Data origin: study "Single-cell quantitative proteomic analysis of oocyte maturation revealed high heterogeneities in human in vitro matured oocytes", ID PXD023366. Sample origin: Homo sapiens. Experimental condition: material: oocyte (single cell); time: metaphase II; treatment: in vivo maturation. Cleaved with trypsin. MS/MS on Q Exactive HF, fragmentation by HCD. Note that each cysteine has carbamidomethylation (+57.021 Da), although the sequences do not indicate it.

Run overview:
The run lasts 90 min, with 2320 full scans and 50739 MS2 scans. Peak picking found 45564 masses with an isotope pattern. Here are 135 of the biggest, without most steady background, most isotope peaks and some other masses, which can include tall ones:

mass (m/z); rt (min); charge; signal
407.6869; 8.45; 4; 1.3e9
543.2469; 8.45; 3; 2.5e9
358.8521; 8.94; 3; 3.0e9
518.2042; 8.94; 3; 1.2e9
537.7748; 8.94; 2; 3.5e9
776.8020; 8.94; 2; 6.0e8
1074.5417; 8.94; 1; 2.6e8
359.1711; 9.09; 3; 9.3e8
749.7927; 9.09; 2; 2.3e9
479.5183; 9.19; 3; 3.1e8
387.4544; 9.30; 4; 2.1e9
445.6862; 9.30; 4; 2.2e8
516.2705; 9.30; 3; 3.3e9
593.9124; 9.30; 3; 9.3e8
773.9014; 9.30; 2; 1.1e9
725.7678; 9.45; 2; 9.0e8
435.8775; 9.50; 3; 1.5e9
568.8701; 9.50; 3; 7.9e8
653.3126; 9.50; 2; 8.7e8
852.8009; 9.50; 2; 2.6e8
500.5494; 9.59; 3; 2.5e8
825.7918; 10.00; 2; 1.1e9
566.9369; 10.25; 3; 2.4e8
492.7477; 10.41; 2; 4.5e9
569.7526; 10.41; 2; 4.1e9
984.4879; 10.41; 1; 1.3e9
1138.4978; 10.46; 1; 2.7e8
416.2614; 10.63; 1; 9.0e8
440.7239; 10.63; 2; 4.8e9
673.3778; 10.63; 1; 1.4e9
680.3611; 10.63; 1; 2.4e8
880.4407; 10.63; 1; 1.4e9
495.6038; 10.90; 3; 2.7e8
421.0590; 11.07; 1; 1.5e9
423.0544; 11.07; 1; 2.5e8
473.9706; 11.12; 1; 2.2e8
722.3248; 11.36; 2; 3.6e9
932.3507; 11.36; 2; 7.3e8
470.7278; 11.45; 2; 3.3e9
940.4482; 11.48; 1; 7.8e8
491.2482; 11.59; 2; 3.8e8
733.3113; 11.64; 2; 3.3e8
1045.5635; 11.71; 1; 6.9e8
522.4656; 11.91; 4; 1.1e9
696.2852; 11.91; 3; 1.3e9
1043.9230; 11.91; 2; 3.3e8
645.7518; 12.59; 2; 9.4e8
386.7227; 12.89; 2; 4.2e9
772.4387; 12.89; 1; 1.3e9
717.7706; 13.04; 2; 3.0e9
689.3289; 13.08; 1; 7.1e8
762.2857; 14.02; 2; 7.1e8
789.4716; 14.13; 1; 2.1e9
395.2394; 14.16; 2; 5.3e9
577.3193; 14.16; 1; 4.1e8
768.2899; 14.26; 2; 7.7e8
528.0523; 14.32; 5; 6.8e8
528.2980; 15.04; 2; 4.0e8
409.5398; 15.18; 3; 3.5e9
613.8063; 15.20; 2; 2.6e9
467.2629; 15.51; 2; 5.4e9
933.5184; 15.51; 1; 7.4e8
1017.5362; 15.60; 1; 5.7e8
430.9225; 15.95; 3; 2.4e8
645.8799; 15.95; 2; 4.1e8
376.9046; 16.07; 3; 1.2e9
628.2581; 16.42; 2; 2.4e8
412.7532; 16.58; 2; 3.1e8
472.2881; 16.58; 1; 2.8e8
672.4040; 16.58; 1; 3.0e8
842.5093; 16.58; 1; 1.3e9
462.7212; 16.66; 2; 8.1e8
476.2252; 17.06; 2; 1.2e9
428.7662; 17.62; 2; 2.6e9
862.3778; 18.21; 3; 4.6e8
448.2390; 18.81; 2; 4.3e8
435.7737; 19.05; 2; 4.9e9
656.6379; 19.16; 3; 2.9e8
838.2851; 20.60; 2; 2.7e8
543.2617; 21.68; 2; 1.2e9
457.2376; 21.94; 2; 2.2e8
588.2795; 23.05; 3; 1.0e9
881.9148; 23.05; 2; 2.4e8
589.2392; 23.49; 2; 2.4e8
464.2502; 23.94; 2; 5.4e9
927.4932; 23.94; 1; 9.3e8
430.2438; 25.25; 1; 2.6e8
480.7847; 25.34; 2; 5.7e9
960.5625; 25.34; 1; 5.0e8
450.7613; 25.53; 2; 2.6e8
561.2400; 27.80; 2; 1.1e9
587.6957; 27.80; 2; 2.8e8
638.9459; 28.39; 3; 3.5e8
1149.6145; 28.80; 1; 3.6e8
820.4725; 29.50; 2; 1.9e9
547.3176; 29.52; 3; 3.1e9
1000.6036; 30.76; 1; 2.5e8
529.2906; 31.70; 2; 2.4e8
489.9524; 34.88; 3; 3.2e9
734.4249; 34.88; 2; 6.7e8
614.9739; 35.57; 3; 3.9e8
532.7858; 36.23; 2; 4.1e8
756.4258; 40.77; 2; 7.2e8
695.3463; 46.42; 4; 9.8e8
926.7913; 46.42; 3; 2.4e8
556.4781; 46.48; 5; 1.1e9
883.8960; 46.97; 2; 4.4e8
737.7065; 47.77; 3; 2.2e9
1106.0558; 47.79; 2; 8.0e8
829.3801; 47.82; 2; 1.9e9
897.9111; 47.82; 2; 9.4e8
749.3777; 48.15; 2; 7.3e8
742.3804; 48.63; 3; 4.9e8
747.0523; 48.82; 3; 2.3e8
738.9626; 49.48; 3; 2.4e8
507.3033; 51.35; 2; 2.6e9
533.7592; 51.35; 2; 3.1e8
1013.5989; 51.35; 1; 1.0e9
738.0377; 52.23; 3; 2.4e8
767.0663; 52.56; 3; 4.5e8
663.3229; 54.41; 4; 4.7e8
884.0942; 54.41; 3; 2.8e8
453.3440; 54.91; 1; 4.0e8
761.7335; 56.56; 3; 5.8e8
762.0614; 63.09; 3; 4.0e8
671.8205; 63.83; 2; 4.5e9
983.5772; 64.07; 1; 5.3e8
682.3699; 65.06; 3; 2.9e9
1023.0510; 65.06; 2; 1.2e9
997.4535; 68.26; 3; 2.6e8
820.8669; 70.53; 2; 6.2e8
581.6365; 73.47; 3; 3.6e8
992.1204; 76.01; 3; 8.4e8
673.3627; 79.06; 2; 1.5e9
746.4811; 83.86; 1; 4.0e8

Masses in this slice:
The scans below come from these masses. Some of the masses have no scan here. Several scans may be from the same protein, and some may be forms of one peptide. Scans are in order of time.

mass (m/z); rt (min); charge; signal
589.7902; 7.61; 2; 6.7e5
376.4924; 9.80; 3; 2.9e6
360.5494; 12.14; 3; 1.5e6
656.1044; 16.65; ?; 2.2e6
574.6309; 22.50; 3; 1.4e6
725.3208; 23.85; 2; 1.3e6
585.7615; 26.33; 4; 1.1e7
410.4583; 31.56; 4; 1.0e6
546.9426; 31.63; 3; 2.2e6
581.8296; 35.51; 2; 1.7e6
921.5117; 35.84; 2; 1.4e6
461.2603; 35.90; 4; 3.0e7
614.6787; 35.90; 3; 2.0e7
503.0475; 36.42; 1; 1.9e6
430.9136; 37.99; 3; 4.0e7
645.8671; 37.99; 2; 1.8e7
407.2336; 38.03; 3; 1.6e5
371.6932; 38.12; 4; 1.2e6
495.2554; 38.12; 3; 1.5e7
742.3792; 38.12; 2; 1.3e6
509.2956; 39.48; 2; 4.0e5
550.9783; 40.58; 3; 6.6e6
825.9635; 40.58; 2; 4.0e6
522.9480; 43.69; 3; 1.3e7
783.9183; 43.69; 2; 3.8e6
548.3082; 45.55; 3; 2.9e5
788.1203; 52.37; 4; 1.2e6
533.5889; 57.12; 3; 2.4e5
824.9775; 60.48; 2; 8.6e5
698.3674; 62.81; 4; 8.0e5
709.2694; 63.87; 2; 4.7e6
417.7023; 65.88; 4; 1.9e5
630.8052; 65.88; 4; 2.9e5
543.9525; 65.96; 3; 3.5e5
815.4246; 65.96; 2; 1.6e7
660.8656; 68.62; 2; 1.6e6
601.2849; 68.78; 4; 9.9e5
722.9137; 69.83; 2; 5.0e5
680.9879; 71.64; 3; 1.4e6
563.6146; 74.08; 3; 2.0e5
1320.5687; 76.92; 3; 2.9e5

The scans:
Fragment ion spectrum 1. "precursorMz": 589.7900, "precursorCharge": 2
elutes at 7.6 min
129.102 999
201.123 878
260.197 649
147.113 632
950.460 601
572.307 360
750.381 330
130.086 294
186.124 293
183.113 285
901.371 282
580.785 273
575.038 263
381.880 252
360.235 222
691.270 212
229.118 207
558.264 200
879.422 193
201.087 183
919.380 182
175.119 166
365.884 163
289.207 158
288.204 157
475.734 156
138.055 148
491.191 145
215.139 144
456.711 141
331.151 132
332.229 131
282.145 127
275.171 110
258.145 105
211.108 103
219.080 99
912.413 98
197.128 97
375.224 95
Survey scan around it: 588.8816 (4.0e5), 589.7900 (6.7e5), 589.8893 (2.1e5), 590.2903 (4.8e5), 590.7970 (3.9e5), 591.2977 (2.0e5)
Putative peptide: EVAESCKDIK
Confidence: confident
Close rivals: none
Source protein: Isocitrate dehydrogenase [NAD] subunit alpha, mitochondrial (IDH3A, P50213)
Matched peaks:
129.102 999 (y(1)-H2O)
201.123 878 (a(2))
260.197 649 (y(2))
147.113 632 (y(1))
950.460 601 (y(8))
572.307 360 (?)
750.381 330 (y(6))
130.086 294 (y(1)-NH3)
186.124 293 (?)
183.113 285 (?)
901.371 282 (b(8)-H2O)
580.785 273 (p-H2O(2+))
575.038 263 (?)
381.880 252 (?)
360.235 222 (?)
691.270 212 (?)
229.118 207 (b(2))
558.264 200 (?)
879.422 193 (y(7))
201.087 183 (AE internal)
919.380 182 (b(8))
175.119 166 (?)
365.884 163 (?)
289.207 158 (?)
288.204 157 (?)
475.734 156 (y(8)(2+))
138.055 148 (?)
491.191 145 (SCKD internal)
215.139 144 (?)
456.711 141 (?)
331.151 132 (?)
332.229 131 (?)
282.145 127 (b(3)-H2O)
275.171 110 (?)
258.145 105 (?)
211.108 103 (b(2)-H2O)
219.080 99 (?)
912.413 98 (?)
197.128 97 (?)
375.224 95 (y(3))

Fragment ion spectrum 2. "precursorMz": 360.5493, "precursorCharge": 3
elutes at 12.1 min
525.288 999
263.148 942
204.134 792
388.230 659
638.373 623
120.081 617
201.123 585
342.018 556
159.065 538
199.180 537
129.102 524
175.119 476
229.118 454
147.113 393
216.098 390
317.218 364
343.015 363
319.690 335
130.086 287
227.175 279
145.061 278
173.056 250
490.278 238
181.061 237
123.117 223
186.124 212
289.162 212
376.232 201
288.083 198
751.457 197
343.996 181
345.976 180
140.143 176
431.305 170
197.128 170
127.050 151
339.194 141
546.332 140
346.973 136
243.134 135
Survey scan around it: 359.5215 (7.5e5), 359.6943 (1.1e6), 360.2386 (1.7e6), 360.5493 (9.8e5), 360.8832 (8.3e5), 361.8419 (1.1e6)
Putative peptide: SQILIHVNR
Confidence: confident
Close rivals: none
Source protein: KH domain-containing protein 3 (KHDC3L, Q587J8)
Matched peaks:
525.288 999 (y(4))
263.148 942 (y(4)(2+))
204.134 792 (?)
388.230 659 (y(3))
638.373 623 (y(5))
120.081 617 (?)
201.123 585 (?)
342.018 556 (?)
159.065 538 (?)
199.180 537 (?)
129.102 524 (?)
175.119 476 (y(1))
229.118 454 (?)
147.113 393 (?)
216.098 390 (b(2))
317.218 364 (?)
343.015 363 (?)
319.690 335 (y(5)(2+))
130.086 287 (?)
227.175 279 (?)
145.061 278 (?)
173.056 250 (?)
490.278 238 (?)
181.061 237 (?)
123.117 223 (?)
186.124 212 (?)
289.162 212 (y(2))
376.232 201 (y(6)(2+))
288.083 198 (?)
751.457 197 (y(6))
343.996 181 (?)
345.976 180 (?)
140.143 176 (?)
431.305 170 (?)
197.128 170 (?)
127.050 151 (?)
339.194 141 (?)
546.332 140 (?)
346.973 136 (?)
243.134 135 (?)

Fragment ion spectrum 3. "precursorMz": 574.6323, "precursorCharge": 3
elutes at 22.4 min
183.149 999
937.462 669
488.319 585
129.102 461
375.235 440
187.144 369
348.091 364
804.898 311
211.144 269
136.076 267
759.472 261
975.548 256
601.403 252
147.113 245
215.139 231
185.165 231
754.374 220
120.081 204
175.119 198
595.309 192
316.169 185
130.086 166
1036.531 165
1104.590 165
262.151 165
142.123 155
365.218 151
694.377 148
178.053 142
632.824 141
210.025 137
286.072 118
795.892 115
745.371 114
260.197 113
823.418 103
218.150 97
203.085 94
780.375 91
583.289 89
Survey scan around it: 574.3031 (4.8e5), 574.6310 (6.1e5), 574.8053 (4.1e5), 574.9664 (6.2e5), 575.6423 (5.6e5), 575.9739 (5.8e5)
Putative peptide: ITCDKESEGTLLLSR
Confidence: confident
Close rivals: none
Source protein: Tudor and KH domain-containing protein (TDRKH, Q9Y2W6)
Matched peaks:
183.149 999 (?)
937.462 669 (?)
488.319 585 (y(4))
129.102 461 (?)
375.235 440 (y(3))
187.144 369 (a(2))
348.091 364 (?)
804.898 311 (y(14)(2+))
211.144 269 (?)
136.076 267 (?)
759.472 261 (y(7))
975.548 256 (y(9))
601.403 252 (y(5))
147.113 245 (?)
215.139 231 (b(2))
185.165 231 (?)
754.374 220 (y(13)(2+))
120.081 204 (?)
175.119 198 (y(1))
595.309 192 (?)
316.169 185 (?)
130.086 166 (?)
1036.531 165 (?)
1104.590 165 (y(10))
262.151 165 (y(2))
142.123 155 (?)
365.218 151 (?)
694.377 148 (?)
178.053 142 (?)
632.824 141 (?)
210.025 137 (?)
286.072 118 (?)
795.892 115 (y(14)-H2O(2+))
745.371 114 (y(13)-H2O(2+))
260.197 113 (?)
823.418 103 (?)
218.150 97 (?)
203.085 94 (?)
780.375 91 (?)
583.289 89 (?)

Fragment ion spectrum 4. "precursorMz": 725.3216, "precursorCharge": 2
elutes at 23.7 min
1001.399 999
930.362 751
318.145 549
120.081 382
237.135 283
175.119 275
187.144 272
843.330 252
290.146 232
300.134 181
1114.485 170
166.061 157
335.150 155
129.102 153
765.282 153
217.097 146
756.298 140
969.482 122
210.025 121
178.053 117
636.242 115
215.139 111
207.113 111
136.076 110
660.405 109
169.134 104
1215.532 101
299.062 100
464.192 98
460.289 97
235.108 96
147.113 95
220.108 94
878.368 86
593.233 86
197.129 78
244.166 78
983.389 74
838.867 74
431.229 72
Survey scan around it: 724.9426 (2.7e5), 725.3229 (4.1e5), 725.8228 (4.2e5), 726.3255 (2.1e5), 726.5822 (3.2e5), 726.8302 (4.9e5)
Putative peptide: FSTIASSYEECR
Confidence: confident
Close rivals: none
Source protein: Dipeptidyl peptidase 3 (DPP3, Q9NY33)
Matched peaks:
1001.399 999 (y(8))
930.362 751 (y(7))
318.145 549 (b(3)-H2O)
120.081 382 (Imm-F)
237.135 283 (?)
175.119 275 (y(1))
187.144 272 (TI-CO internal)
843.330 252 (y(6))
290.146 232 (?)
300.134 181 (?)
1114.485 170 (y(9))
166.061 157 (?)
335.150 155 (y(2))
129.102 153 (?)
765.282 153 (?)
217.097 146 (b(2)-H2O)
756.298 140 (y(5))
969.482 122 (?)
210.025 121 (?)
178.053 117 (?)
636.242 115 (?)
215.139 111 (TI internal)
207.113 111 (a(2))
136.076 110 (Imm-Y)
660.405 109 (?)
169.134 104 (?)
1215.532 101 (y(10))
299.062 100 (?)
464.192 98 (y(3))
460.289 97 (?)
235.108 96 (b(2))
147.113 95 (?)
220.108 94 (?)
878.368 86 (?)
593.233 86 (y(4))
197.129 78 (TI-H2O internal)
244.166 78 (?)
983.389 74 (y(8)-H2O)
838.867 74 (?)
431.229 72 (b(4)-H2O)

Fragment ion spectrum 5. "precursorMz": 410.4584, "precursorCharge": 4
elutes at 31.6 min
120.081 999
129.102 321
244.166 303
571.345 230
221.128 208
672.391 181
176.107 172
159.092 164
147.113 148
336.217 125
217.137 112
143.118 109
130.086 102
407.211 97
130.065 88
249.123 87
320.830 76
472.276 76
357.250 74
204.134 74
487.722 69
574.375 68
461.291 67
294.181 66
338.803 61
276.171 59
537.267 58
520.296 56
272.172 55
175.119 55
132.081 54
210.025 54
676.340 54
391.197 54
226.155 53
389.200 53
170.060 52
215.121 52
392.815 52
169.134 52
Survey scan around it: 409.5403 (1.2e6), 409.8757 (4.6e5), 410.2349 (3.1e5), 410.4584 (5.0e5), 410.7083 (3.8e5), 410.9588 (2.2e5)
Putative peptide: KFMLQWESHTFGK
Confidence: confident
Close rivals: none
Source protein: NACHT, LRR and PYD domains-containing protein 11 (NLRP11, P59045)
Matched peaks:
120.081 999 (Imm-F)
129.102 321 (y(1)-H2O)
244.166 303 (?)
571.345 230 (?)
221.128 208 (TF-CO internal)
672.391 181 (?)
176.107 172 (y(3)(2+))
159.092 164 (Imm-W)
147.113 148 (y(1))
336.217 125 (?)
217.137 112 (?)
143.118 109 (?)
130.086 102 (y(1)-NH3)
407.211 97 (b(3))
130.065 88 (?)
249.123 87 (TF internal)
320.830 76 (?)
472.276 76 (?)
357.250 74 (?)
204.134 74 (y(2))
487.722 69 (y(8)-NH3(2+))
574.375 68 (?)
461.291 67 (?)
294.181 66 (?)
338.803 61 (?)
276.171 59 (b(2))
537.267 58 (?)
520.296 56 (b(4))
272.172 55 (?)
175.119 55 (?)
132.081 54 (?)
210.025 54 (?)
676.340 54 (y(6))
391.197 54 (?)
226.155 53 (?)
389.200 53 (b(3)-H2O)
170.060 52 (?)
215.121 52 (?)
392.815 52 (?)
169.134 52 (?)

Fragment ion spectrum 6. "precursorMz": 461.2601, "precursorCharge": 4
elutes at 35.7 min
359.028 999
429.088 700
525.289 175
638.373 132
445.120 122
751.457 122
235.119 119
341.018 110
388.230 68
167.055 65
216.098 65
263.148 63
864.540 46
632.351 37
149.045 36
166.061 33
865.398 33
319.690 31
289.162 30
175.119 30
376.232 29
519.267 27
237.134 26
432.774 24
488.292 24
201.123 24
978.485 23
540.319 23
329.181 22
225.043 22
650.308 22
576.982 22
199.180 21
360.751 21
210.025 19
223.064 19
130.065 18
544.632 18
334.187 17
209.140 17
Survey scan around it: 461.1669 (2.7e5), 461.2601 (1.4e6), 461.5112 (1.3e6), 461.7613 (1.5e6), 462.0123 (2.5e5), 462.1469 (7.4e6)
Against scan 2, the neutral mass is about 762.39 Da heavier. Recurring here: scan 2's y(2), y(3), y(4), y(4)(2+), y(5), y(5)(2+), y(6) and y(6)(2+). Moved by the same mass: scan 2's b(2) to 978.49 (b(9) here).
Putative peptide: IPHVQGMSQILIHVNR
Confidence: confident
Close rivals: none
Source protein: KH domain-containing protein 3 (KHDC3L, Q587J8)
Matched peaks:
359.028 999 (?)
429.088 700 (?)
525.289 175 (y(4))
638.373 132 (y(5))
445.120 122 (?)
751.457 122 (y(6))
235.119 119 (?)
341.018 110 (?)
388.230 68 (y(3))
167.055 65 (?)
216.098 65 (?)
263.148 63 (y(4)(2+))
864.540 46 (y(7))
632.351 37 (b(6))
149.045 36 (?)
166.061 33 (?)
865.398 33 (?)
319.690 31 (y(5)(2+))
289.162 30 (y(2))
175.119 30 (y(1))
376.232 29 (y(6)(2+))
519.267 27 (PHVQG internal)
237.134 26 (?)
432.774 24 (y(7)(2+))
488.292 24 (y(8)-NH3(2+))
201.123 24 (?)
978.485 23 (b(9))
540.319 23 (y(9)(2+))
329.181 22 (SQI internal)
225.043 22 (?)
650.308 22 (PHVQGM internal)
576.982 22 (y(15)(3+))
199.180 21 (?)
360.751 21 (?)
210.025 19 (?)
223.064 19 (?)
130.065 18 (?)
544.632 18 (y(14)(3+))
334.187 17 (PHV internal)
209.140 17 (?)

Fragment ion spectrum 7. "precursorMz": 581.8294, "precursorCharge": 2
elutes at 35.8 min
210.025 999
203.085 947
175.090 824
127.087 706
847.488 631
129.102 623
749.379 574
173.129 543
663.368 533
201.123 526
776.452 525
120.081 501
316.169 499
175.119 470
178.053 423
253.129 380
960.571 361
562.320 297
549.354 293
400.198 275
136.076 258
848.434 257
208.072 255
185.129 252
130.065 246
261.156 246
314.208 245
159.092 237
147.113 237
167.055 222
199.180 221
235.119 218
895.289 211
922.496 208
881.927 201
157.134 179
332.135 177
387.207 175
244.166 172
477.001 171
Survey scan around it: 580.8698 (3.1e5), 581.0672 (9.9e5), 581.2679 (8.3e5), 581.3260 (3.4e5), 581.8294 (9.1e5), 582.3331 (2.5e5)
Putative peptide: AMLALTSTLNK
Confidence: confident
Close rivals: none
Source protein: Protein OS-9 (OS9, Q13438)
Matched peaks:
210.025 999 (?)
203.085 947 (b(2))
175.090 824 (a(2))
127.087 706 (?)
847.488 631 (y(8))
129.102 623 (y(1)-H2O)
749.379 574 (?)
173.129 543 (?)
663.368 533 (y(6))
201.123 526 (?)
776.452 525 (y(7))
120.081 501 (?)
316.169 499 (b(3))
175.119 470 (?)
178.053 423 (?)
253.129 380 (?)
960.571 361 (y(9))
562.320 297 (y(5))
549.354 293 (?)
400.198 275 (?)
136.076 258 (?)
848.434 257 (?)
208.072 255 (?)
185.129 252 (?)
130.065 246 (?)
261.156 246 (y(2))
314.208 245 (?)
159.092 237 (?)
147.113 237 (y(1))
167.055 222 (?)
199.180 221 (?)
235.119 218 (?)
895.289 211 (?)
922.496 208 (?)
881.927 201 (?)
157.134 179 (?)
332.135 177 (?)
387.207 175 (b(4))
244.166 172 (?)
477.001 171 (?)

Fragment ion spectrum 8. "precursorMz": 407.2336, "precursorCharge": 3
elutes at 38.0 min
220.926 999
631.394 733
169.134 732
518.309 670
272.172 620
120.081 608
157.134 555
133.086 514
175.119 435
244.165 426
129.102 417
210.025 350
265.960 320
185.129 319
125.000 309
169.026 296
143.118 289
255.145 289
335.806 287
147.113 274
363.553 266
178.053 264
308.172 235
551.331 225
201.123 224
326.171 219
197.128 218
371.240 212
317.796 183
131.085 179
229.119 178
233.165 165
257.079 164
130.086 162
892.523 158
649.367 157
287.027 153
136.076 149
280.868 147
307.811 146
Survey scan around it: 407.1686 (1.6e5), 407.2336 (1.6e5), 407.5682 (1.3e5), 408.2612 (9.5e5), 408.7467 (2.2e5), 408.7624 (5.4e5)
Putative peptide: MPVEVLGHLPK
Confidence: likely
Close rivals: none
Source protein: KH domain-containing protein 3 (KHDC3L, Q587J8), if the peptide is right
Matched peaks:
220.926 999 (?)
631.394 733 (?)
169.134 732 (?)
518.309 670 (?)
272.172 620 (?)
120.081 608 (?)
157.134 555 (?)
133.086 514 (?)
175.119 435 (?)
244.165 426 (y(2))
129.102 417 (y(1)-H2O)
210.025 350 (?)
265.960 320 (?)
185.129 319 (?)
125.000 309 (?)
169.026 296 (?)
143.118 289 (?)
255.145 289 (?)
335.806 287 (?)
147.113 274 (y(1))
363.553 266 (y(10)(3+))
178.053 264 (?)
308.172 235 (?)
551.331 225 (y(5))
201.123 224 (?)
326.171 219 (?)
197.128 218 (?)
371.240 212 (?)
317.796 183 (?)
131.085 179 (?)
229.119 178 (?)
233.165 165 (?)
257.079 164 (?)
130.086 162 (y(1)-NH3)
892.523 158 (y(8))
649.367 157 (?)
287.027 153 (?)
136.076 149 (?)
280.868 147 (?)
307.811 146 (?)

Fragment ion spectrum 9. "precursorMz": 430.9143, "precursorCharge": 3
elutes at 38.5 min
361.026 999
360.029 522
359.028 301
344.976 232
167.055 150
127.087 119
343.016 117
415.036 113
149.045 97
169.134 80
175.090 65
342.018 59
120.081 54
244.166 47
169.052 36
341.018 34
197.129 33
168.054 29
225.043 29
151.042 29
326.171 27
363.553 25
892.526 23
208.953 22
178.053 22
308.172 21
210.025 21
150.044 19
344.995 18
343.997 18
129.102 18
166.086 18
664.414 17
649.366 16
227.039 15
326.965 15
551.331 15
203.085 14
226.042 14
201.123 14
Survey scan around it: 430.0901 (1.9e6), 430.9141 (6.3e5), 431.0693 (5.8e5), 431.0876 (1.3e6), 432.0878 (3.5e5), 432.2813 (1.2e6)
Putative peptide: AMPVEVLGHLPK
Confidence: probable
Close rivals: none
Source protein: KH domain-containing protein 3 (KHDC3L, Q587J8)
Matched peaks:
361.026 999 (?)
360.029 522 (?)
359.028 301 (?)
344.976 232 (?)
167.055 150 (?)
127.087 119 (?)
343.016 117 (?)
415.036 113 (?)
149.045 97 (?)
169.134 80 (?)
175.090 65 (a(2))
342.018 59 (?)
120.081 54 (?)
244.166 47 (y(2))
169.052 36 (?)
341.018 34 (?)
197.129 33 (?)
168.054 29 (?)
225.043 29 (?)
151.042 29 (?)
326.171 27 (?)
363.553 25 (y(10)(3+))
892.526 23 (y(8))
208.953 22 (?)
178.053 22 (?)
308.172 21 (?)
210.025 21 (?)
150.044 19 (?)
344.995 18 (?)
343.997 18 (?)
129.102 18 (y(1)-H2O)
166.086 18 (?)
664.414 17 (y(6))
649.366 16 (?)
227.039 15 (?)
326.965 15 (?)
551.331 15 (y(5))
203.085 14 (b(2))
226.042 14 (?)
201.123 14 (?)

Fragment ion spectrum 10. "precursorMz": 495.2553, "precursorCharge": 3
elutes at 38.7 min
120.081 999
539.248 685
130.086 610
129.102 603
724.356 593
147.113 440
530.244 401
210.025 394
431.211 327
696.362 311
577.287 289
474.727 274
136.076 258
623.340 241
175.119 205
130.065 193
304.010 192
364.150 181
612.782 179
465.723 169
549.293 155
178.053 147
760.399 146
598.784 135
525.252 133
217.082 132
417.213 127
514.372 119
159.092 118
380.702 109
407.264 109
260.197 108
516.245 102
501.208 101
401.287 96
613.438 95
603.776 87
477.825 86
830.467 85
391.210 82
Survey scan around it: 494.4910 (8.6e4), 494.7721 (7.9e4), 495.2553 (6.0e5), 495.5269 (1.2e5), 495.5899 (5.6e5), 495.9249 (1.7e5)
Putative peptide: RFSWFHSEFLK
Confidence: confident
Close rivals: none
Source protein: KH domain-containing protein 3 (KHDC3L, Q587J8)
Matched peaks:
120.081 999 (Imm-F)
539.248 685 (b(8)(2+))
130.086 610 (y(1)-NH3)
129.102 603 (y(1)-H2O)
724.356 593 (b(5))
147.113 440 (y(1))
530.244 401 (b(8)-H2O(2+))
210.025 394 (?)
431.211 327 (b(6)(2+))
696.362 311 (a(5))
577.287 289 (b(4))
474.727 274 (b(7)(2+))
136.076 258 (?)
623.340 241 (y(5))
175.119 205 (?)
130.065 193 (?)
304.010 192 (?)
364.150 181 (SEF internal)
612.782 179 (b(9)(2+))
465.723 169 (b(7)-H2O(2+))
549.293 155 (a(4))
178.053 147 (?)
760.399 146 (y(6))
598.784 135 (?)
525.252 133 (?)
217.082 132 (SE internal)
417.213 127 (?)
514.372 119 (?)
159.092 118 (Imm-W)
380.702 109 (y(6)(2+))
407.264 109 (y(3))
260.197 108 (y(2))
516.245 102 (?)
501.208 101 (FHSE internal)
401.287 96 (?)
613.438 95 (?)
603.776 87 (b(9)-H2O(2+))
477.825 86 (?)
830.467 85 (?)
391.210 82 (b(3))

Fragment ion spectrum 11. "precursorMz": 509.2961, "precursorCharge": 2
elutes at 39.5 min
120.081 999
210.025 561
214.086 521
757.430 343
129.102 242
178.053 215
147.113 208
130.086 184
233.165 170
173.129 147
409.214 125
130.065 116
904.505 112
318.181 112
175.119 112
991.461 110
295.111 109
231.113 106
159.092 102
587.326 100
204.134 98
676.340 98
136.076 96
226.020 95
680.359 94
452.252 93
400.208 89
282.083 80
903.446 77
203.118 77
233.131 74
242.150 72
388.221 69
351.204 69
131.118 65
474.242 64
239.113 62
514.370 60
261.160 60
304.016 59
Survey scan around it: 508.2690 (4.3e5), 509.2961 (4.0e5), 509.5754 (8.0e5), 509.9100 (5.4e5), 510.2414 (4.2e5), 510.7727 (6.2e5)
Putative peptide: IFGLLNANR
Confidence: confident
Close rivals: none
Source protein: NACHT, LRR and PYD domains-containing protein 11 (NLRP11, P59045)
Matched peaks:
120.081 999 (Imm-F)
210.025 561 (?)
214.086 521 (?)
757.430 343 (y(7))
129.102 242 (?)
178.053 215 (?)
147.113 208 (?)
130.086 184 (?)
233.165 170 (a(2))
173.129 147 (?)
409.214 125 (?)
130.065 116 (?)
904.505 112 (y(8))
318.181 112 (b(3))
175.119 112 (y(1))
991.461 110 (?)
295.111 109 (?)
231.113 106 (?)
159.092 102 (?)
587.326 100 (y(5))
204.134 98 (?)
676.340 98 (?)
136.076 96 (?)
226.020 95 (?)
680.359 94 (?)
452.252 93 (?)
400.208 89 (?)
282.083 80 (?)
903.446 77 (?)
203.118 77 (?)
233.131 74 (?)
242.150 72 (?)
388.221 69 (?)
351.204 69 (?)
131.118 65 (?)
474.242 64 (y(4))
239.113 62 (?)
514.370 60 (?)
261.160 60 (b(2))
304.016 59 (?)

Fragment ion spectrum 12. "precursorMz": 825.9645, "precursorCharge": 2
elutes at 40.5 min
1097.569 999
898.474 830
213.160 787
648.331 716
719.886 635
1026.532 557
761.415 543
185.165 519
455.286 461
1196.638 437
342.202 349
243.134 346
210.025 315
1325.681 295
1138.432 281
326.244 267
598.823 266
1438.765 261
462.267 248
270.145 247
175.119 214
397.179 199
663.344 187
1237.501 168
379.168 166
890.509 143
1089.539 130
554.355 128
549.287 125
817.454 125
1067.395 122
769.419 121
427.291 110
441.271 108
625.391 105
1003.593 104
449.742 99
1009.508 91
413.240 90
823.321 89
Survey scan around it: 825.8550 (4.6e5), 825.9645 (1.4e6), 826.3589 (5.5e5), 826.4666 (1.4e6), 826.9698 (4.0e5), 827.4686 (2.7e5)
Putative peptide: LVLEVAQHLGESTVR
Confidence: confident
Close rivals: none
Source protein: ATP synthase F(1) complex subunit beta, mitochondrial (ATP5F1B, P06576)
Matched peaks:
1097.569 999 (y(10))
898.474 830 (y(8))
213.160 787 (b(2))
648.331 716 (y(6))
719.886 635 (y(13)(2+))
1026.532 557 (y(9))
761.415 543 (y(7))
185.165 519 (a(2))
455.286 461 (b(4))
1196.638 437 (y(11))
342.202 349 (VLE internal)
243.134 346 (LE internal)
210.025 315 (?)
1325.681 295 (y(12))
1138.432 281 (?)
326.244 267 (b(3))
598.823 266 (y(11)(2+))
1438.765 261 (y(13))
462.267 248 (y(4))
270.145 247 (?)
175.119 214 (y(1))
397.179 199 (?)
663.344 187 (y(12)(2+))
1237.501 168 (?)
379.168 166 (?)
890.509 143 (b(8))
1089.539 130 (?)
554.355 128 (b(5))
549.287 125 (y(10)(2+))
817.454 125 (p-NH3(2+))
1067.395 122 (?)
769.419 121 (y(14)(2+))
427.291 110 (a(4))
441.271 108 (VLEV internal)
625.391 105 (b(6))
1003.593 104 (b(9))
449.742 99 (y(8)(2+))
1009.508 91 (y(9)-NH3)
413.240 90 (LEVA internal)
823.321 89 (?)

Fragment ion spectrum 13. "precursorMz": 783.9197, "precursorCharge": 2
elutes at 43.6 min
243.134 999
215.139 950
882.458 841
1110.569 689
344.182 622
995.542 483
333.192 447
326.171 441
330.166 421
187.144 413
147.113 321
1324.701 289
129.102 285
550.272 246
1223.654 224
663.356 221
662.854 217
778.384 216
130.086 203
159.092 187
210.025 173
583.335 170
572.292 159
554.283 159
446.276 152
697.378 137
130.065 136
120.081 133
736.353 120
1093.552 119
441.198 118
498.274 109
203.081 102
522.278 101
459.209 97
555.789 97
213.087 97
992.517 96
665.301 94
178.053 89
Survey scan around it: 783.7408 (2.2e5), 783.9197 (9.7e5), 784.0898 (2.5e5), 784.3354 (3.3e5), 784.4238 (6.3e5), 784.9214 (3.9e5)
Putative peptide: LETLDLGQNHLWK
Confidence: confident
Close rivals: none
Source protein: Isoform 2 of NACHT, LRR and PYD domains-containing protein 7 (NLRP7, Q8WX94-2)
Matched peaks:
243.134 999 (b(2))
215.139 950 (a(2))
882.458 841 (y(7))
1110.569 689 (y(9))
344.182 622 (b(3))
995.542 483 (y(8))
333.192 447 (y(2))
326.171 441 (b(3)-H2O)
330.166 421 (TLD internal)
187.144 413 (?)
147.113 321 (y(1))
1324.701 289 (y(11))
129.102 285 (y(1)-H2O)
550.272 246 (?)
1223.654 224 (y(10))
663.356 221 (y(11)(2+) M+1)
662.854 217 (y(11)(2+))
778.384 216 (?)
130.086 203 (y(1)-NH3)
159.092 187 (Imm-W)
210.025 173 (?)
583.335 170 (y(4))
572.292 159 (b(5))
554.283 159 (b(5)-H2O)
446.276 152 (y(3))
697.378 137 (y(5))
130.065 136 (?)
120.081 133 (?)
736.353 120 (?)
1093.552 119 (y(9)-NH3)
441.198 118 (?)
498.274 109 (y(8)(2+))
203.081 102 (?)
522.278 101 (?)
459.209 97 (ETLD internal)
555.789 97 (y(9)(2+))
213.087 97 (?)
992.517 96 (?)
665.301 94 (?)
178.053 89 (?)

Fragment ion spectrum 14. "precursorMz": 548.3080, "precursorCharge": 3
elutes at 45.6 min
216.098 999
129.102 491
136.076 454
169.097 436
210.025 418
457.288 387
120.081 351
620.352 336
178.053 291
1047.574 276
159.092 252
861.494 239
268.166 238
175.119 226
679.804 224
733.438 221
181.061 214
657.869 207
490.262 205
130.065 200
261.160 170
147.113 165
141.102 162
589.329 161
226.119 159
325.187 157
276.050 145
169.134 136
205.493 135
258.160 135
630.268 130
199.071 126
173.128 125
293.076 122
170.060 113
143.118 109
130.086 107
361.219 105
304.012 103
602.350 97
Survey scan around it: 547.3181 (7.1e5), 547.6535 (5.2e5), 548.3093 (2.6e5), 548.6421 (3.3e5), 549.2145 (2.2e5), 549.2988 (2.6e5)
Putative peptide: SQLPAVWQLYPGRK
Confidence: confident
Close rivals: none
Source protein: T-cell leukemia/lymphoma protein 1B (TCL1B, O95988)
Matched peaks:
216.098 999 (b(2))
129.102 491 (y(1)-H2O)
136.076 454 (Imm-Y)
169.097 436 (PA internal)
210.025 418 (?)
457.288 387 (y(4))
120.081 351 (?)
620.352 336 (y(5))
178.053 291 (?)
1047.574 276 (y(8))
159.092 252 (Imm-W)
861.494 239 (y(7))
268.166 238 (PAV internal)
175.119 226 (?)
679.804 224 (?)
733.438 221 (y(6))
181.061 214 (?)
657.869 207 (y(11)(2+))
490.262 205 (?)
130.065 200 (?)
261.160 170 (?)
147.113 165 (y(1))
141.102 162 (PA-CO internal)
589.329 161 (?)
226.119 159 (?)
325.187 157 (?)
276.050 145 (?)
169.134 136 (?)
205.493 135 (?)
258.160 135 (?)
630.268 130 (?)
199.071 126 (b(2)-NH3)
173.128 125 (?)
293.076 122 (?)
170.060 113 (?)
143.118 109 (?)
130.086 107 (y(1)-NH3)
361.219 105 (?)
304.012 103 (?)
602.350 97 (?)

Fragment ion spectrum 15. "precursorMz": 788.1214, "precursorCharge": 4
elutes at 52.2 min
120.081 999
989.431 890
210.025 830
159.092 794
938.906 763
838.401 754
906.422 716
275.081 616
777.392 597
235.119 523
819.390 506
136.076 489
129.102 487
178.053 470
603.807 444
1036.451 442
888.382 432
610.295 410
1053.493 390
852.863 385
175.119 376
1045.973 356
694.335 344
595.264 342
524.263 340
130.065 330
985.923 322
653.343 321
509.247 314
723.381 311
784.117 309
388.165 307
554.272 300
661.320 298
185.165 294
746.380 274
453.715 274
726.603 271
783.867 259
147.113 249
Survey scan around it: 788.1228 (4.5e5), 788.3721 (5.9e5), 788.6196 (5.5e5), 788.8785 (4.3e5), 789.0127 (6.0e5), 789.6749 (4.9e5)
Putative peptide: CSPHLVLSALTSDN(+0.98)HGATYAFSGTHYWR
Confidence: likely
Close rivals: none
Source protein: Hemopexin (HPX, P02790), if the peptide is right
Matched peaks:
120.081 999 (Imm-F)
989.431 890 (?)
210.025 830 (?)
159.092 794 (Imm-W)
938.906 763 (?)
838.401 754 (?)
906.422 716 (y(7))
275.081 616 (?)
777.392 597 (?)
235.119 523 (?)
819.390 506 (y(6))
136.076 489 (Imm-Y)
129.102 487 (?)
178.053 470 (?)
603.807 444 (?)
1036.451 442 (y(18)(2+))
888.382 432 (?)
610.295 410 (?)
1053.493 390 (y(8))
852.863 385 (?)
175.119 376 (y(1))
1045.973 356 (?)
694.335 344 (b(6))
595.264 342 (b(5))
524.263 340 (y(3))
130.065 330 (?)
985.923 322 (y(17)(2+))
653.343 321 (?)
509.247 314 (?)
723.381 311 (?)
784.117 309 (p-NH3(4+) M+1)
388.165 307 (?)
554.272 300 (?)
661.320 298 (y(4))
185.165 294 (?)
746.380 274 (?)
453.715 274 (y(7)(2+))
726.603 271 (?)
783.867 259 (p-NH3(4+))
147.113 249 (?)

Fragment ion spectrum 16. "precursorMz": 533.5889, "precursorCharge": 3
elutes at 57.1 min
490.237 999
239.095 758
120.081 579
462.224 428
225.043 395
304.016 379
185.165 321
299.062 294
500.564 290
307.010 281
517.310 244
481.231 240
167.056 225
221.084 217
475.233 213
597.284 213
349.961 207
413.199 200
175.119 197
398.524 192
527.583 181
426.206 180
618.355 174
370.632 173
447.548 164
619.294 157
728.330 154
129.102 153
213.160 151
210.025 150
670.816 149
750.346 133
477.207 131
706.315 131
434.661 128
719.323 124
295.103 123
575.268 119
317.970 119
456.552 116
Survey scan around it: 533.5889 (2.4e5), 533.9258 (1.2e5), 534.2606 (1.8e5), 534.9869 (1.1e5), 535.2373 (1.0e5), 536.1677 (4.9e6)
Putative peptide: VDFPQDQLTALTGR and a calcium ion in place of two protons (+37.947 Da), position not fixed by the fragments
Confidence: possible
Close rivals: none
Source protein: Malate dehydrogenase, mitochondrial (MDH2, P40926), if the peptide is right
Matched peaks:
490.237 999 (?)
239.095 758 (?)
120.081 579 (Imm-F)
462.224 428 (y(12)(3+))
225.043 395 (?)
304.016 379 (?)
185.165 321 (?)
299.062 294 (?)
500.564 290 (y(13)(3+))
307.010 281 (?)
517.310 244 (y(5))
481.231 240 (?)
167.056 225 (?)
221.084 217 (?)
475.233 213 (?)
597.284 213 (?)
349.961 207 (?)
413.199 200 (y(11)(3+))
175.119 197 (y(1))
398.524 192 (?)
527.583 181 (p-H2O(3+))
426.206 180 (?)
618.355 174 (y(6))
370.632 173 (?)
447.548 164 (?)
619.294 157 (y(11)(2+))
728.330 154 (?)
129.102 153 (?)
213.160 151 (?)
210.025 150 (?)
670.816 149 (?)
750.346 133 (y(13)(2+))
477.207 131 (?)
706.315 131 (?)
434.661 128 (?)
719.323 124 (?)
295.103 123 (?)
575.268 119 (?)
317.970 119 (?)
456.552 116 (?)

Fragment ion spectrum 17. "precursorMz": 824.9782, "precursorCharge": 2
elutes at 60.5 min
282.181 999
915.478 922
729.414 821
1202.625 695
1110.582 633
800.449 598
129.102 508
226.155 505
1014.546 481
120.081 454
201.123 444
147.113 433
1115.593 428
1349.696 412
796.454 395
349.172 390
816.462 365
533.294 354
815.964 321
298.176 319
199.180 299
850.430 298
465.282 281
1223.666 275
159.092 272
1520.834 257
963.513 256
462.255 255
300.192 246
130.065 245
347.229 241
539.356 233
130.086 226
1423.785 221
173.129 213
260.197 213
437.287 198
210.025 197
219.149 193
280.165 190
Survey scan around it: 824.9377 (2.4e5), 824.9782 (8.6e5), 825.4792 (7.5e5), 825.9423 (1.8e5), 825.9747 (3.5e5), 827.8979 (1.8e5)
Putative peptide: KPSLIFLSETWSLK
Confidence: probable
Close rivals: none
Source protein: NACHT, LRR and PYD domains-containing protein 11 (NLRP11, P59045)
Matched peaks:
282.181 999 (?)
915.478 922 (?)
729.414 821 (?)
1202.625 695 (?)
1110.582 633 (y(9))
800.449 598 (?)
129.102 508 (y(1)-H2O)
226.155 505 (b(2))
1014.546 481 (?)
120.081 454 (Imm-F)
201.123 444 (?)
147.113 433 (y(1))
1115.593 428 (?)
1349.696 412 (?)
796.454 395 (?)
349.172 390 (?)
816.462 365 (p-NH3(2+))
533.294 354 (?)
815.964 321 (p-H2O(2+))
298.176 319 (PSL internal)
199.180 299 (?)
850.430 298 (y(7))
465.282 281 (?)
1223.666 275 (y(10))
159.092 272 (Imm-W)
1520.834 257 (y(13))
963.513 256 (y(8))
462.255 255 (?)
300.192 246 (?)
130.065 245 (?)
347.229 241 (y(3))
539.356 233 (b(5))
130.086 226 (y(1)-NH3)
1423.785 221 (y(12))
173.129 213 (?)
260.197 213 (y(2))
437.287 198 (?)
210.025 197 (?)
219.149 193 (?)
280.165 190 (PSL-H2O internal)

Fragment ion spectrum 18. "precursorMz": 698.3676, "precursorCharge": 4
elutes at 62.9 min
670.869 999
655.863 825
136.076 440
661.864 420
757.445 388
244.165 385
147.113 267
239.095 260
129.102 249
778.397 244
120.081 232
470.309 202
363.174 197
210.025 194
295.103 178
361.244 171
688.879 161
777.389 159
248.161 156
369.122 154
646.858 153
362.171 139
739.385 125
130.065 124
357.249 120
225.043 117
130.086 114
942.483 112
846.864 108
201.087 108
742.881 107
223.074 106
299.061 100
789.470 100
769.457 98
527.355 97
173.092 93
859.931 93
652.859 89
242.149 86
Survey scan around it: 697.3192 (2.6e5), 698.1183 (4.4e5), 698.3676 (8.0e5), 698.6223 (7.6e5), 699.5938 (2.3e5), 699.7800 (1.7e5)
Putative peptide: IQFHNVKPEYLDAYNSLTEAVLPK via the M+1 peak
Confidence: possible
Close rivals: IQFHNVKPEYLDAYN(+0.98)SLTEAVLPK (unlikely)
Either deamidation, or the instrument picked a heavier isotope.
Source protein: Protein NipSnap homolog 1 (NIPSNAP1, Q9BPW8)
Matched peaks (top candidate):
670.869 999 (?)
655.863 825 (?)
136.076 440 (Imm-Y)
661.864 420 (?)
757.445 388 (y(7))
244.165 385 (y(2))
147.113 267 (y(1))
239.095 260 (?)
129.102 249 (y(1)-H2O)
778.397 244 (b(13)(2+))
120.081 232 (Imm-F)
470.309 202 (?)
363.174 197 (?)
210.025 194 (?)
295.103 178 (?)
361.244 171 (?)
688.879 161 (?)
777.389 159 (?)
248.161 156 (?)
369.122 154 (?)
646.858 153 (?)
362.171 139 (?)
739.385 125 (b(6))
130.065 124 (?)
357.249 120 (y(3))
225.043 117 (?)
130.086 114 (y(1)-NH3)
942.483 112 (?)
846.864 108 (?)
201.087 108 (?)
742.881 107 (b(12)(2+))
223.074 106 (?)
299.061 100 (?)
789.470 100 (?)
769.457 98 (?)
527.355 97 (y(5))
173.092 93 (?)
859.931 93 (b(14)(2+))
652.859 89 (?)
242.149 86 (b(2))

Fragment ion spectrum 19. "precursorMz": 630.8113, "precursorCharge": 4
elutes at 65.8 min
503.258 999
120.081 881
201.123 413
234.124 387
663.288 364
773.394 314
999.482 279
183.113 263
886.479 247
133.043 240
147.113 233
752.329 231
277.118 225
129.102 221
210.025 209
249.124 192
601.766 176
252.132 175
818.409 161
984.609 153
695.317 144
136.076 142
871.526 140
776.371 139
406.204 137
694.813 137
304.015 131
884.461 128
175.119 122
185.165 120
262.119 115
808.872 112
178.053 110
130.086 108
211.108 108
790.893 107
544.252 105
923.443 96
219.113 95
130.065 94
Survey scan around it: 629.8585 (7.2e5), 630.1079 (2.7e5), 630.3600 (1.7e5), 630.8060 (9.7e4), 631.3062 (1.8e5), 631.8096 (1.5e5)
Putative peptide: EVGTPHGIILDSVDAAFICPGSSR, carrying a sodium ion in place of a proton (+21.982 Da) at an undetermined site
Confidence: possible
Close rivals: none
Source protein: Hemopexin (HPX, P02790), if the peptide is right
Matched peaks:
503.258 999 (y(5))
120.081 881 (Imm-F)
201.123 413 (a(2))
234.124 387 (?)
663.288 364 (y(6))
773.394 314 (b(8)-H2O)
999.482 279 (?)
183.113 263 (?)
886.479 247 (b(9)-H2O)
133.043 240 (Imm-C(cam))
147.113 233 (?)
752.329 231 (y(14)(2+))
277.118 225 (?)
129.102 221 (?)
210.025 209 (?)
249.124 192 (?)
601.766 176 (y(11)(2+))
252.132 175 (y(5)(2+))
818.409 161 (?)
984.609 153 (?)
695.317 144 (y(13)(2+) M+1)
136.076 142 (?)
871.526 140 (?)
776.371 139 (y(7))
406.204 137 (y(4))
694.813 137 (y(13)(2+))
304.015 131 (?)
884.461 128 (?)
175.119 122 (y(1))
185.165 120 (?)
262.119 115 (?)
808.872 112 (y(15)(2+))
178.053 110 (?)
130.086 108 (?)
211.108 108 (b(2)-H2O)
790.893 107 (?)
544.252 105 (?)
923.443 96 (y(8))
219.113 95 (AF internal)
130.065 94 (?)

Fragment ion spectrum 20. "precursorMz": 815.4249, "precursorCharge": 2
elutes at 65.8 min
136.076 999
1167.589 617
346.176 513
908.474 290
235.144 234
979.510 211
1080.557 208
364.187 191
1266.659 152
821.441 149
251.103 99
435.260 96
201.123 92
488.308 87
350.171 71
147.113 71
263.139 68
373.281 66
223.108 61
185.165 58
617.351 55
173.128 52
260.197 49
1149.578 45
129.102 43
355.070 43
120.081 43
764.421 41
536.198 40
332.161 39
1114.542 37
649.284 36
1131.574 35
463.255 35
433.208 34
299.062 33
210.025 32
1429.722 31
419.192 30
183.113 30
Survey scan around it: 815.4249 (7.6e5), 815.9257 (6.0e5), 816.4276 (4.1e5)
Putative peptide: LSYVSTASGFEDLLK
Confidence: confident
Close rivals: none
Source protein: NACHT, LRR and PYD domains-containing protein 11 (NLRP11, P59045)
Matched peaks:
136.076 999 (Imm-Y)
1167.589 617 (y(11))
346.176 513 (b(3)-H2O)
908.474 290 (y(8))
235.144 234 (YV-CO internal)
979.510 211 (y(9))
1080.557 208 (y(10))
364.187 191 (b(3))
1266.659 152 (y(12))
821.441 149 (y(7))
251.103 99 (SY internal)
435.260 96 (a(4))
201.123 92 (b(2))
488.308 87 (y(4))
350.171 71 (SYV internal)
147.113 71 (y(1))
263.139 68 (YV internal)
373.281 66 (y(3))
223.108 61 (SY-CO internal)
185.165 58 (?)
617.351 55 (y(5))
173.128 52 (a(2))
260.197 49 (y(2))
1149.578 45 (y(11)-H2O)
129.102 43 (y(1)-H2O)
355.070 43 (?)
120.081 43 (Imm-F)
764.421 41 (y(6))
536.198 40 (?)
332.161 39 (SYV-H2O internal)
1114.542 37 (?)
649.284 36 (?)
1131.574 35 (?)
463.255 35 (b(4))
433.208 34 (?)
299.062 33 (?)
210.025 32 (?)
1429.722 31 (y(13))
419.192 30 (?)
183.113 30 (b(2)-H2O)

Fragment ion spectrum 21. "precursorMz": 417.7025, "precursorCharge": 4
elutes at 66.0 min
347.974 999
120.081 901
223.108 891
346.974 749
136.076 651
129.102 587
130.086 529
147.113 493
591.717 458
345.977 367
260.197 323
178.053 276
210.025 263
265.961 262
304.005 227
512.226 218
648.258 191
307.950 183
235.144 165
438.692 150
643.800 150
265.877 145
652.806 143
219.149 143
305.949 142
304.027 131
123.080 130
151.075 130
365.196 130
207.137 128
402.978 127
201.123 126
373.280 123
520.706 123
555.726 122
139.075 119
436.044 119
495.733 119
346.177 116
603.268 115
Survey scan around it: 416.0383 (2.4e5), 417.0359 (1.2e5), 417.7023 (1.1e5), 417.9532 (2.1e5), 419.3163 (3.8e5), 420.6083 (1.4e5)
Putative peptide: LSYVSTASGFEDLLK, carrying a calcium ion in place of two protons (+37.947 Da) at an undetermined site
Confidence: possible
Close rivals: none
Source protein: NACHT, LRR and PYD domains-containing protein 11 (NLRP11, P59045), if the peptide is right
Matched peaks:
347.974 999 (?)
120.081 901 (Imm-F)
223.108 891 (?)
346.974 749 (?)
136.076 651 (Imm-Y)
129.102 587 (y(1)-H2O)
130.086 529 (y(1)-NH3)
147.113 493 (y(1))
591.717 458 (?)
345.977 367 (?)
260.197 323 (y(2))
178.053 276 (?)
210.025 263 (?)
265.961 262 (?)
304.005 227 (?)
512.226 218 (?)
648.258 191 (?)
307.950 183 (?)
235.144 165 (?)
438.692 150 (?)
643.800 150 (y(12)-H2O(2+))
265.877 145 (?)
652.806 143 (y(12)(2+))
219.149 143 (?)
305.949 142 (?)
304.027 131 (?)
123.080 130 (?)
151.075 130 (?)
365.196 130 (?)
207.137 128 (?)
402.978 127 (?)
201.123 126 (b(2))
373.280 123 (y(3))
520.706 123 (?)
555.726 122 (?)
139.075 119 (?)
436.044 119 (?)
495.733 119 (?)
346.177 116 (b(3)-H2O)
603.268 115 (y(11)(2+))

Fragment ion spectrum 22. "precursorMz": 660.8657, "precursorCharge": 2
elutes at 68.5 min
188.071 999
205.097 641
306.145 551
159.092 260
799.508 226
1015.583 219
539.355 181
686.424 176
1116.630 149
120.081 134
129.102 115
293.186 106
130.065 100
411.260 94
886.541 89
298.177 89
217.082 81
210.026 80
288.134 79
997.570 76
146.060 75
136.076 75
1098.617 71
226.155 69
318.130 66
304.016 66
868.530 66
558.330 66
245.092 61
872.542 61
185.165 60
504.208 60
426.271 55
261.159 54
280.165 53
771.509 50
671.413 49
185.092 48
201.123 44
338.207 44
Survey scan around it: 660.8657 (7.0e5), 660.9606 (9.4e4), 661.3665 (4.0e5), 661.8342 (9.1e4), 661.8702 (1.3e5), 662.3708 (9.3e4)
Putative peptide: KPSLIFLSETW
Confidence: confident
Close rivals: none
Source protein: NACHT, LRR and PYD domains-containing protein 11 (NLRP11, P59045)
Matched peaks:
188.071 999 (?)
205.097 641 (y(1))
306.145 551 (y(2))
159.092 260 (Imm-W)
799.508 226 (b(7))
1015.583 219 (b(9))
539.355 181 (b(5))
686.424 176 (b(6))
1116.630 149 (b(10))
120.081 134 (Imm-F)
129.102 115 (?)
293.186 106 (?)
130.065 100 (?)
411.260 94 (PSLI internal)
886.541 89 (b(8))
298.177 89 (PSL internal)
217.082 81 (SE internal)
210.026 80 (?)
288.134 79 (y(2)-H2O)
997.570 76 (b(9)-H2O)
146.060 75 (?)
136.076 75 (?)
1098.617 71 (b(10)-H2O)
226.155 69 (b(2))
318.130 66 (SET internal)
304.016 66 (?)
868.530 66 (b(8)-H2O)
558.330 66 (PSLIF internal)
245.092 61 (?)
872.542 61 (?)
185.165 60 (?)
504.208 60 (y(4)-H2O)
426.271 55 (b(4))
261.159 54 (IF internal)
280.165 53 (PSL-H2O internal)
771.509 50 (a(7))
671.413 49 (PSLIFL internal)
185.092 48 (PS internal)
201.123 44 (SL internal)
338.207 44 (?)

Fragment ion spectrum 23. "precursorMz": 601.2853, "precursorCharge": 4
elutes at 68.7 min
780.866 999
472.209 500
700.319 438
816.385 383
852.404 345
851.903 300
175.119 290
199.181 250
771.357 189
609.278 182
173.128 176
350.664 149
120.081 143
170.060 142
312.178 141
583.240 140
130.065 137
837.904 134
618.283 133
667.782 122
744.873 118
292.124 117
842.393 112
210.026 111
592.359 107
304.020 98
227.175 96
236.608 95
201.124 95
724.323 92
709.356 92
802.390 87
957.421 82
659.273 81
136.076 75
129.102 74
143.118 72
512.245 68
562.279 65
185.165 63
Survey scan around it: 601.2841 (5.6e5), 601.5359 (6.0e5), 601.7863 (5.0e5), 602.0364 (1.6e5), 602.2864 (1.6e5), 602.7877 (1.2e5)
Putative peptide: LLQDEFPGIPSPLDAAVECHR with a calcium ion in place of two protons (+37.947 Da); the site is not settled
Confidence: possible
Close rivals: none
Source protein: Hemopexin (HPX, P02790), if the peptide is right
Matched peaks:
780.866 999 (?)
472.209 500 (y(3))
700.319 438 (y(5))
816.385 383 (?)
852.404 345 (?)
851.903 300 (?)
175.119 290 (y(1))
199.181 250 (a(2))
771.357 189 (y(6))
609.278 182 (?)
173.128 176 (?)
350.664 149 (y(5)(2+))
120.081 143 (Imm-F)
170.060 142 (?)
312.178 141 (y(2))
583.240 140 (y(4)-H2O)
130.065 137 (?)
837.904 134 (?)
618.283 133 (?)
667.782 122 (?)
744.873 118 (?)
292.124 117 (y(4)-H2O(2+))
842.393 112 (y(7))
210.026 111 (?)
592.359 107 (?)
304.020 98 (?)
227.175 96 (b(2))
236.608 95 (y(3)(2+))
201.124 95 (?)
724.323 92 (?)
709.356 92 (?)
802.390 87 (?)
957.421 82 (y(8))
659.273 81 (?)
136.076 75 (?)
129.102 74 (?)
143.118 72 (?)
512.245 68 (?)
562.279 65 (?)
185.165 63 (?)

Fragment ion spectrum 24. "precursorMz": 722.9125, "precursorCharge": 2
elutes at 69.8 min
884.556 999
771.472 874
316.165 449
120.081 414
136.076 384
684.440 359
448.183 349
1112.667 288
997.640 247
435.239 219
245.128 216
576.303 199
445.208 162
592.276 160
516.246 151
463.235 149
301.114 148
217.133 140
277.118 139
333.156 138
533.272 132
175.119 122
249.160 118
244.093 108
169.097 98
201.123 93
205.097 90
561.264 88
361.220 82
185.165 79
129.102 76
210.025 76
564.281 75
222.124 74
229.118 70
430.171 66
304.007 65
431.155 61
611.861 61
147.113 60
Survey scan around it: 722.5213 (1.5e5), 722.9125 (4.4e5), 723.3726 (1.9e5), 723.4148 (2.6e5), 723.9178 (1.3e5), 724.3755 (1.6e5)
Putative peptide: FGQDIISPLLS(+27.99)VK
Confidence: likely
Close rivals: none
Source protein: Sec1 family domain-containing protein 1 (SCFD1, Q8WVM8), if the peptide is right
Matched peaks:
884.556 999 (y(8))
771.472 874 (y(7))
316.165 449 (?)
120.081 414 (Imm-F)
136.076 384 (?)
684.440 359 (y(6))
448.183 349 (b(4))
1112.667 288 (y(10))
997.640 247 (y(9))
435.239 219 (?)
245.128 216 (?)
576.303 199 (?)
445.208 162 (?)
592.276 160 (?)
516.246 151 (?)
463.235 149 (?)
301.114 148 (GQD internal)
217.133 140 (?)
277.118 139 (?)
333.156 138 (b(3))
533.272 132 (a(5))
175.119 122 (?)
249.160 118 (?)
244.093 108 (QD internal)
169.097 98 (?)
201.123 93 (IS internal)
205.097 90 (b(2))
561.264 88 (b(5))
361.220 82 (?)
185.165 79 (?)
129.102 76 (y(1)-H2O)
210.025 76 (?)
564.281 75 (?)
222.124 74 (?)
229.118 70 (DI internal)
430.171 66 (b(4)-H2O)
304.007 65 (?)
431.155 61 (b(4)-NH3)
611.861 61 (y(11)-H2O(2+))
147.113 60 (y(1))

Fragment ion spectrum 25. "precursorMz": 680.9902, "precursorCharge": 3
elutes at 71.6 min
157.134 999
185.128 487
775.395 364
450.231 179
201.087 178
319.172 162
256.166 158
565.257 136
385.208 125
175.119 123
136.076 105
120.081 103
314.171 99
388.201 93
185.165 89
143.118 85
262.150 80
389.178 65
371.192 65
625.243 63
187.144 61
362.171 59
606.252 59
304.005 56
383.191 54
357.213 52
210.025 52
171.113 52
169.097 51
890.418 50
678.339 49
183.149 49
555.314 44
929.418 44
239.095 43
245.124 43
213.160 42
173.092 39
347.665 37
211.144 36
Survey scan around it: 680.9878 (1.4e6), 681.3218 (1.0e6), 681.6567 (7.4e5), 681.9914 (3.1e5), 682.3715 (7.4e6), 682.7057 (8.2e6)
Putative peptide: no reliable match

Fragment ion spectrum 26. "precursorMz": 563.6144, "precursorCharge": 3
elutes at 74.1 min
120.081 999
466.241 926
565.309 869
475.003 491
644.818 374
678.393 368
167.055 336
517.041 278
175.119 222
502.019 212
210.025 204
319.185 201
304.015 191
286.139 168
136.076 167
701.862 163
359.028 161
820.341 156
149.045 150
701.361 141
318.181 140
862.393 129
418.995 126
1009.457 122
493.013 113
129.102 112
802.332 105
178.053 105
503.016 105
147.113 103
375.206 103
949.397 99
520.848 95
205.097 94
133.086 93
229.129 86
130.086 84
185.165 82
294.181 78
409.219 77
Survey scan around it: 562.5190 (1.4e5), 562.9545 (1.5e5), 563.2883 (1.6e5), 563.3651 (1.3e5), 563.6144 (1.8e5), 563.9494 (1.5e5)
Putative peptide: DGLLPENTFIVGYAR and an aluminium ion in place of three protons (+23.958 Da), position not fixed by the fragments
Confidence: possible
Close rivals: none
Source protein: Glucose-6-phosphate 1-dehydrogenase (G6PD, P11413), if the peptide is right
Matched peaks:
120.081 999 (Imm-F)
466.241 926 (y(4))
565.309 869 (y(5))
475.003 491 (?)
644.818 374 (?)
678.393 368 (y(6))
167.055 336 (?)
517.041 278 (?)
175.119 222 (y(1))
502.019 212 (?)
210.025 204 (?)
319.185 201 (?)
304.015 191 (?)
286.139 168 (b(3))
136.076 167 (Imm-Y)
701.862 163 (?)
359.028 161 (?)
820.341 156 (?)
149.045 150 (?)
701.361 141 (?)
318.181 140 (?)
862.393 129 (?)
418.995 126 (?)
1009.457 122 (?)
493.013 113 (?)
129.102 112 (?)
802.332 105 (?)
178.053 105 (?)
503.016 105 (?)
147.113 103 (?)
375.206 103 (?)
949.397 99 (?)
520.848 95 (?)
205.097 94 (?)
133.086 93 (?)
229.129 86 (y(2)-NH3)
130.086 84 (?)
185.165 82 (?)
294.181 78 (?)
409.219 77 (y(3))

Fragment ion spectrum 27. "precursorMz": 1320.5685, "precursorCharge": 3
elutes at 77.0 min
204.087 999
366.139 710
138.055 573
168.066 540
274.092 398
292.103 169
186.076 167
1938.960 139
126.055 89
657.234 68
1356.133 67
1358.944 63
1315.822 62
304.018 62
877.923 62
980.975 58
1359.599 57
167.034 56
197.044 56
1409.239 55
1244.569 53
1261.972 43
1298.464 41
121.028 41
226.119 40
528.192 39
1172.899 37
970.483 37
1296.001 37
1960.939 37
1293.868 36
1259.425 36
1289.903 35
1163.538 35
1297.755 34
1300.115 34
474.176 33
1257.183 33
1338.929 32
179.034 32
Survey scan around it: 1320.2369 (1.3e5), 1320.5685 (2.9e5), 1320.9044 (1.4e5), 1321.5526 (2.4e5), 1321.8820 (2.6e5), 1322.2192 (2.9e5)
Putative peptide: unassigned

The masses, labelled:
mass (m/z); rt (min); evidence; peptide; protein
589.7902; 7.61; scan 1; EVAESCKDIK; IDH3A
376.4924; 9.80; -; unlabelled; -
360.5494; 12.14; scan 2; SQILIHVNR; KHDC3L
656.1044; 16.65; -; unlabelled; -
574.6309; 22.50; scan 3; ITCDKESEGTLLLSR; TDRKH
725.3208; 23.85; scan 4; FSTIASSYEECR; DPP3
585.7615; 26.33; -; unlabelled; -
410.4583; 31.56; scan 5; KFMLQWESHTFGK; NLRP11
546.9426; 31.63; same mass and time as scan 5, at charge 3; KFMLQWESHTFGK; NLRP11
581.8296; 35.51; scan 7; AMLALTSTLNK; OS9
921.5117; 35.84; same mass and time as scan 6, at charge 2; IPHVQGMSQILIHVNR; KHDC3L
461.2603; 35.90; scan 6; IPHVQGMSQILIHVNR; KHDC3L
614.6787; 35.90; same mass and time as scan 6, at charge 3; IPHVQGMSQILIHVNR; KHDC3L
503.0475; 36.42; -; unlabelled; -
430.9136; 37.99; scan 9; AMPVEVLGHLPK; KHDC3L
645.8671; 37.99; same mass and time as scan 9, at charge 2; AMPVEVLGHLPK; KHDC3L
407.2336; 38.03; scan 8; MPVEVLGHLPK (uncertain); KHDC3L, if the peptide is right
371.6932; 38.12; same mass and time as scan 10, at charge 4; RFSWFHSEFLK; KHDC3L
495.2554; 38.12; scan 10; RFSWFHSEFLK; KHDC3L
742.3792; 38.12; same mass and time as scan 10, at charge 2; RFSWFHSEFLK; KHDC3L
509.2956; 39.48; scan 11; IFGLLNANR; NLRP11
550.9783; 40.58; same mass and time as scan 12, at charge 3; LVLEVAQHLGESTVR; ATP5F1B
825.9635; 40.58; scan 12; LVLEVAQHLGESTVR; ATP5F1B
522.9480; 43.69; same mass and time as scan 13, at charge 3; LETLDLGQNHLWK; NLRP7
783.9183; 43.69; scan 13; LETLDLGQNHLWK; NLRP7
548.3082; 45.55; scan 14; SQLPAVWQLYPGRK; TCL1B
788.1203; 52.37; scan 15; CSPHLVLSALTSDN(+0.98)HGATYAFSGTHYWR (uncertain); HPX, if the peptide is right
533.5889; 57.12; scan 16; VDFPQDQLTALTGR with a calcium ion in place of two protons (+37.947 Da) (unlocalised) (only a guess); MDH2, if the peptide is right
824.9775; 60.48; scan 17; KPSLIFLSETWSLK; NLRP11
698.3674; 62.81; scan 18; IQFHNVKPEYLDAYNSLTEAVLPK via the M+1 peak (uncertain); NIPSNAP1
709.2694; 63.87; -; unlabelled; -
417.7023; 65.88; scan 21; LSYVSTASGFEDLLK, carrying a calcium ion in place of two protons (+37.947 Da) at an undetermined site (only a guess); NLRP11, if the peptide is right
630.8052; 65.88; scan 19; EVGTPHGIILDSVDAAFICPGSSR, carrying a sodium ion in place of a proton (+21.982 Da) at an undetermined site (only a guess); HPX, if the peptide is right
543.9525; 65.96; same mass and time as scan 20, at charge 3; LSYVSTASGFEDLLK; NLRP11
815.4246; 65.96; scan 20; LSYVSTASGFEDLLK; NLRP11
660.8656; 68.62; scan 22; KPSLIFLSETW; NLRP11
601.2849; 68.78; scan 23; LLQDEFPGIPSPLDAAVECHR + a calcium ion in place of two protons (+37.947 Da) (site open) (only a guess); HPX, if the peptide is right
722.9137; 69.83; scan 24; FGQDIISPLLS(+27.99)VK (uncertain); SCFD1, if the peptide is right
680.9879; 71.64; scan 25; unlabelled; -
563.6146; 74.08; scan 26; DGLLPENTFIVGYAR and an aluminium ion in place of three protons (+23.958 Da), position not fixed by the fragments (only a guess); G6PD, if the peptide is right
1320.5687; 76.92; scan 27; unlabelled; -

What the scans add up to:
- Scans 2, 6, 9 and 10: 4 peptides of KH domain-containing protein 3 (KHDC3L, Q587J8). These scans cover residues 18-40 and 63-78 of its 217 residues. Scan 8 may belong here too.
- Scans 5, 11, 17, 20 and 22: 5 peptides of NACHT, LRR and PYD domains-containing protein 11 (NLRP11, P59045). These scans cover residues 103-115, 495-503, 669-683 and 973-986 of its 1033 residues. Scan 21 may belong here too.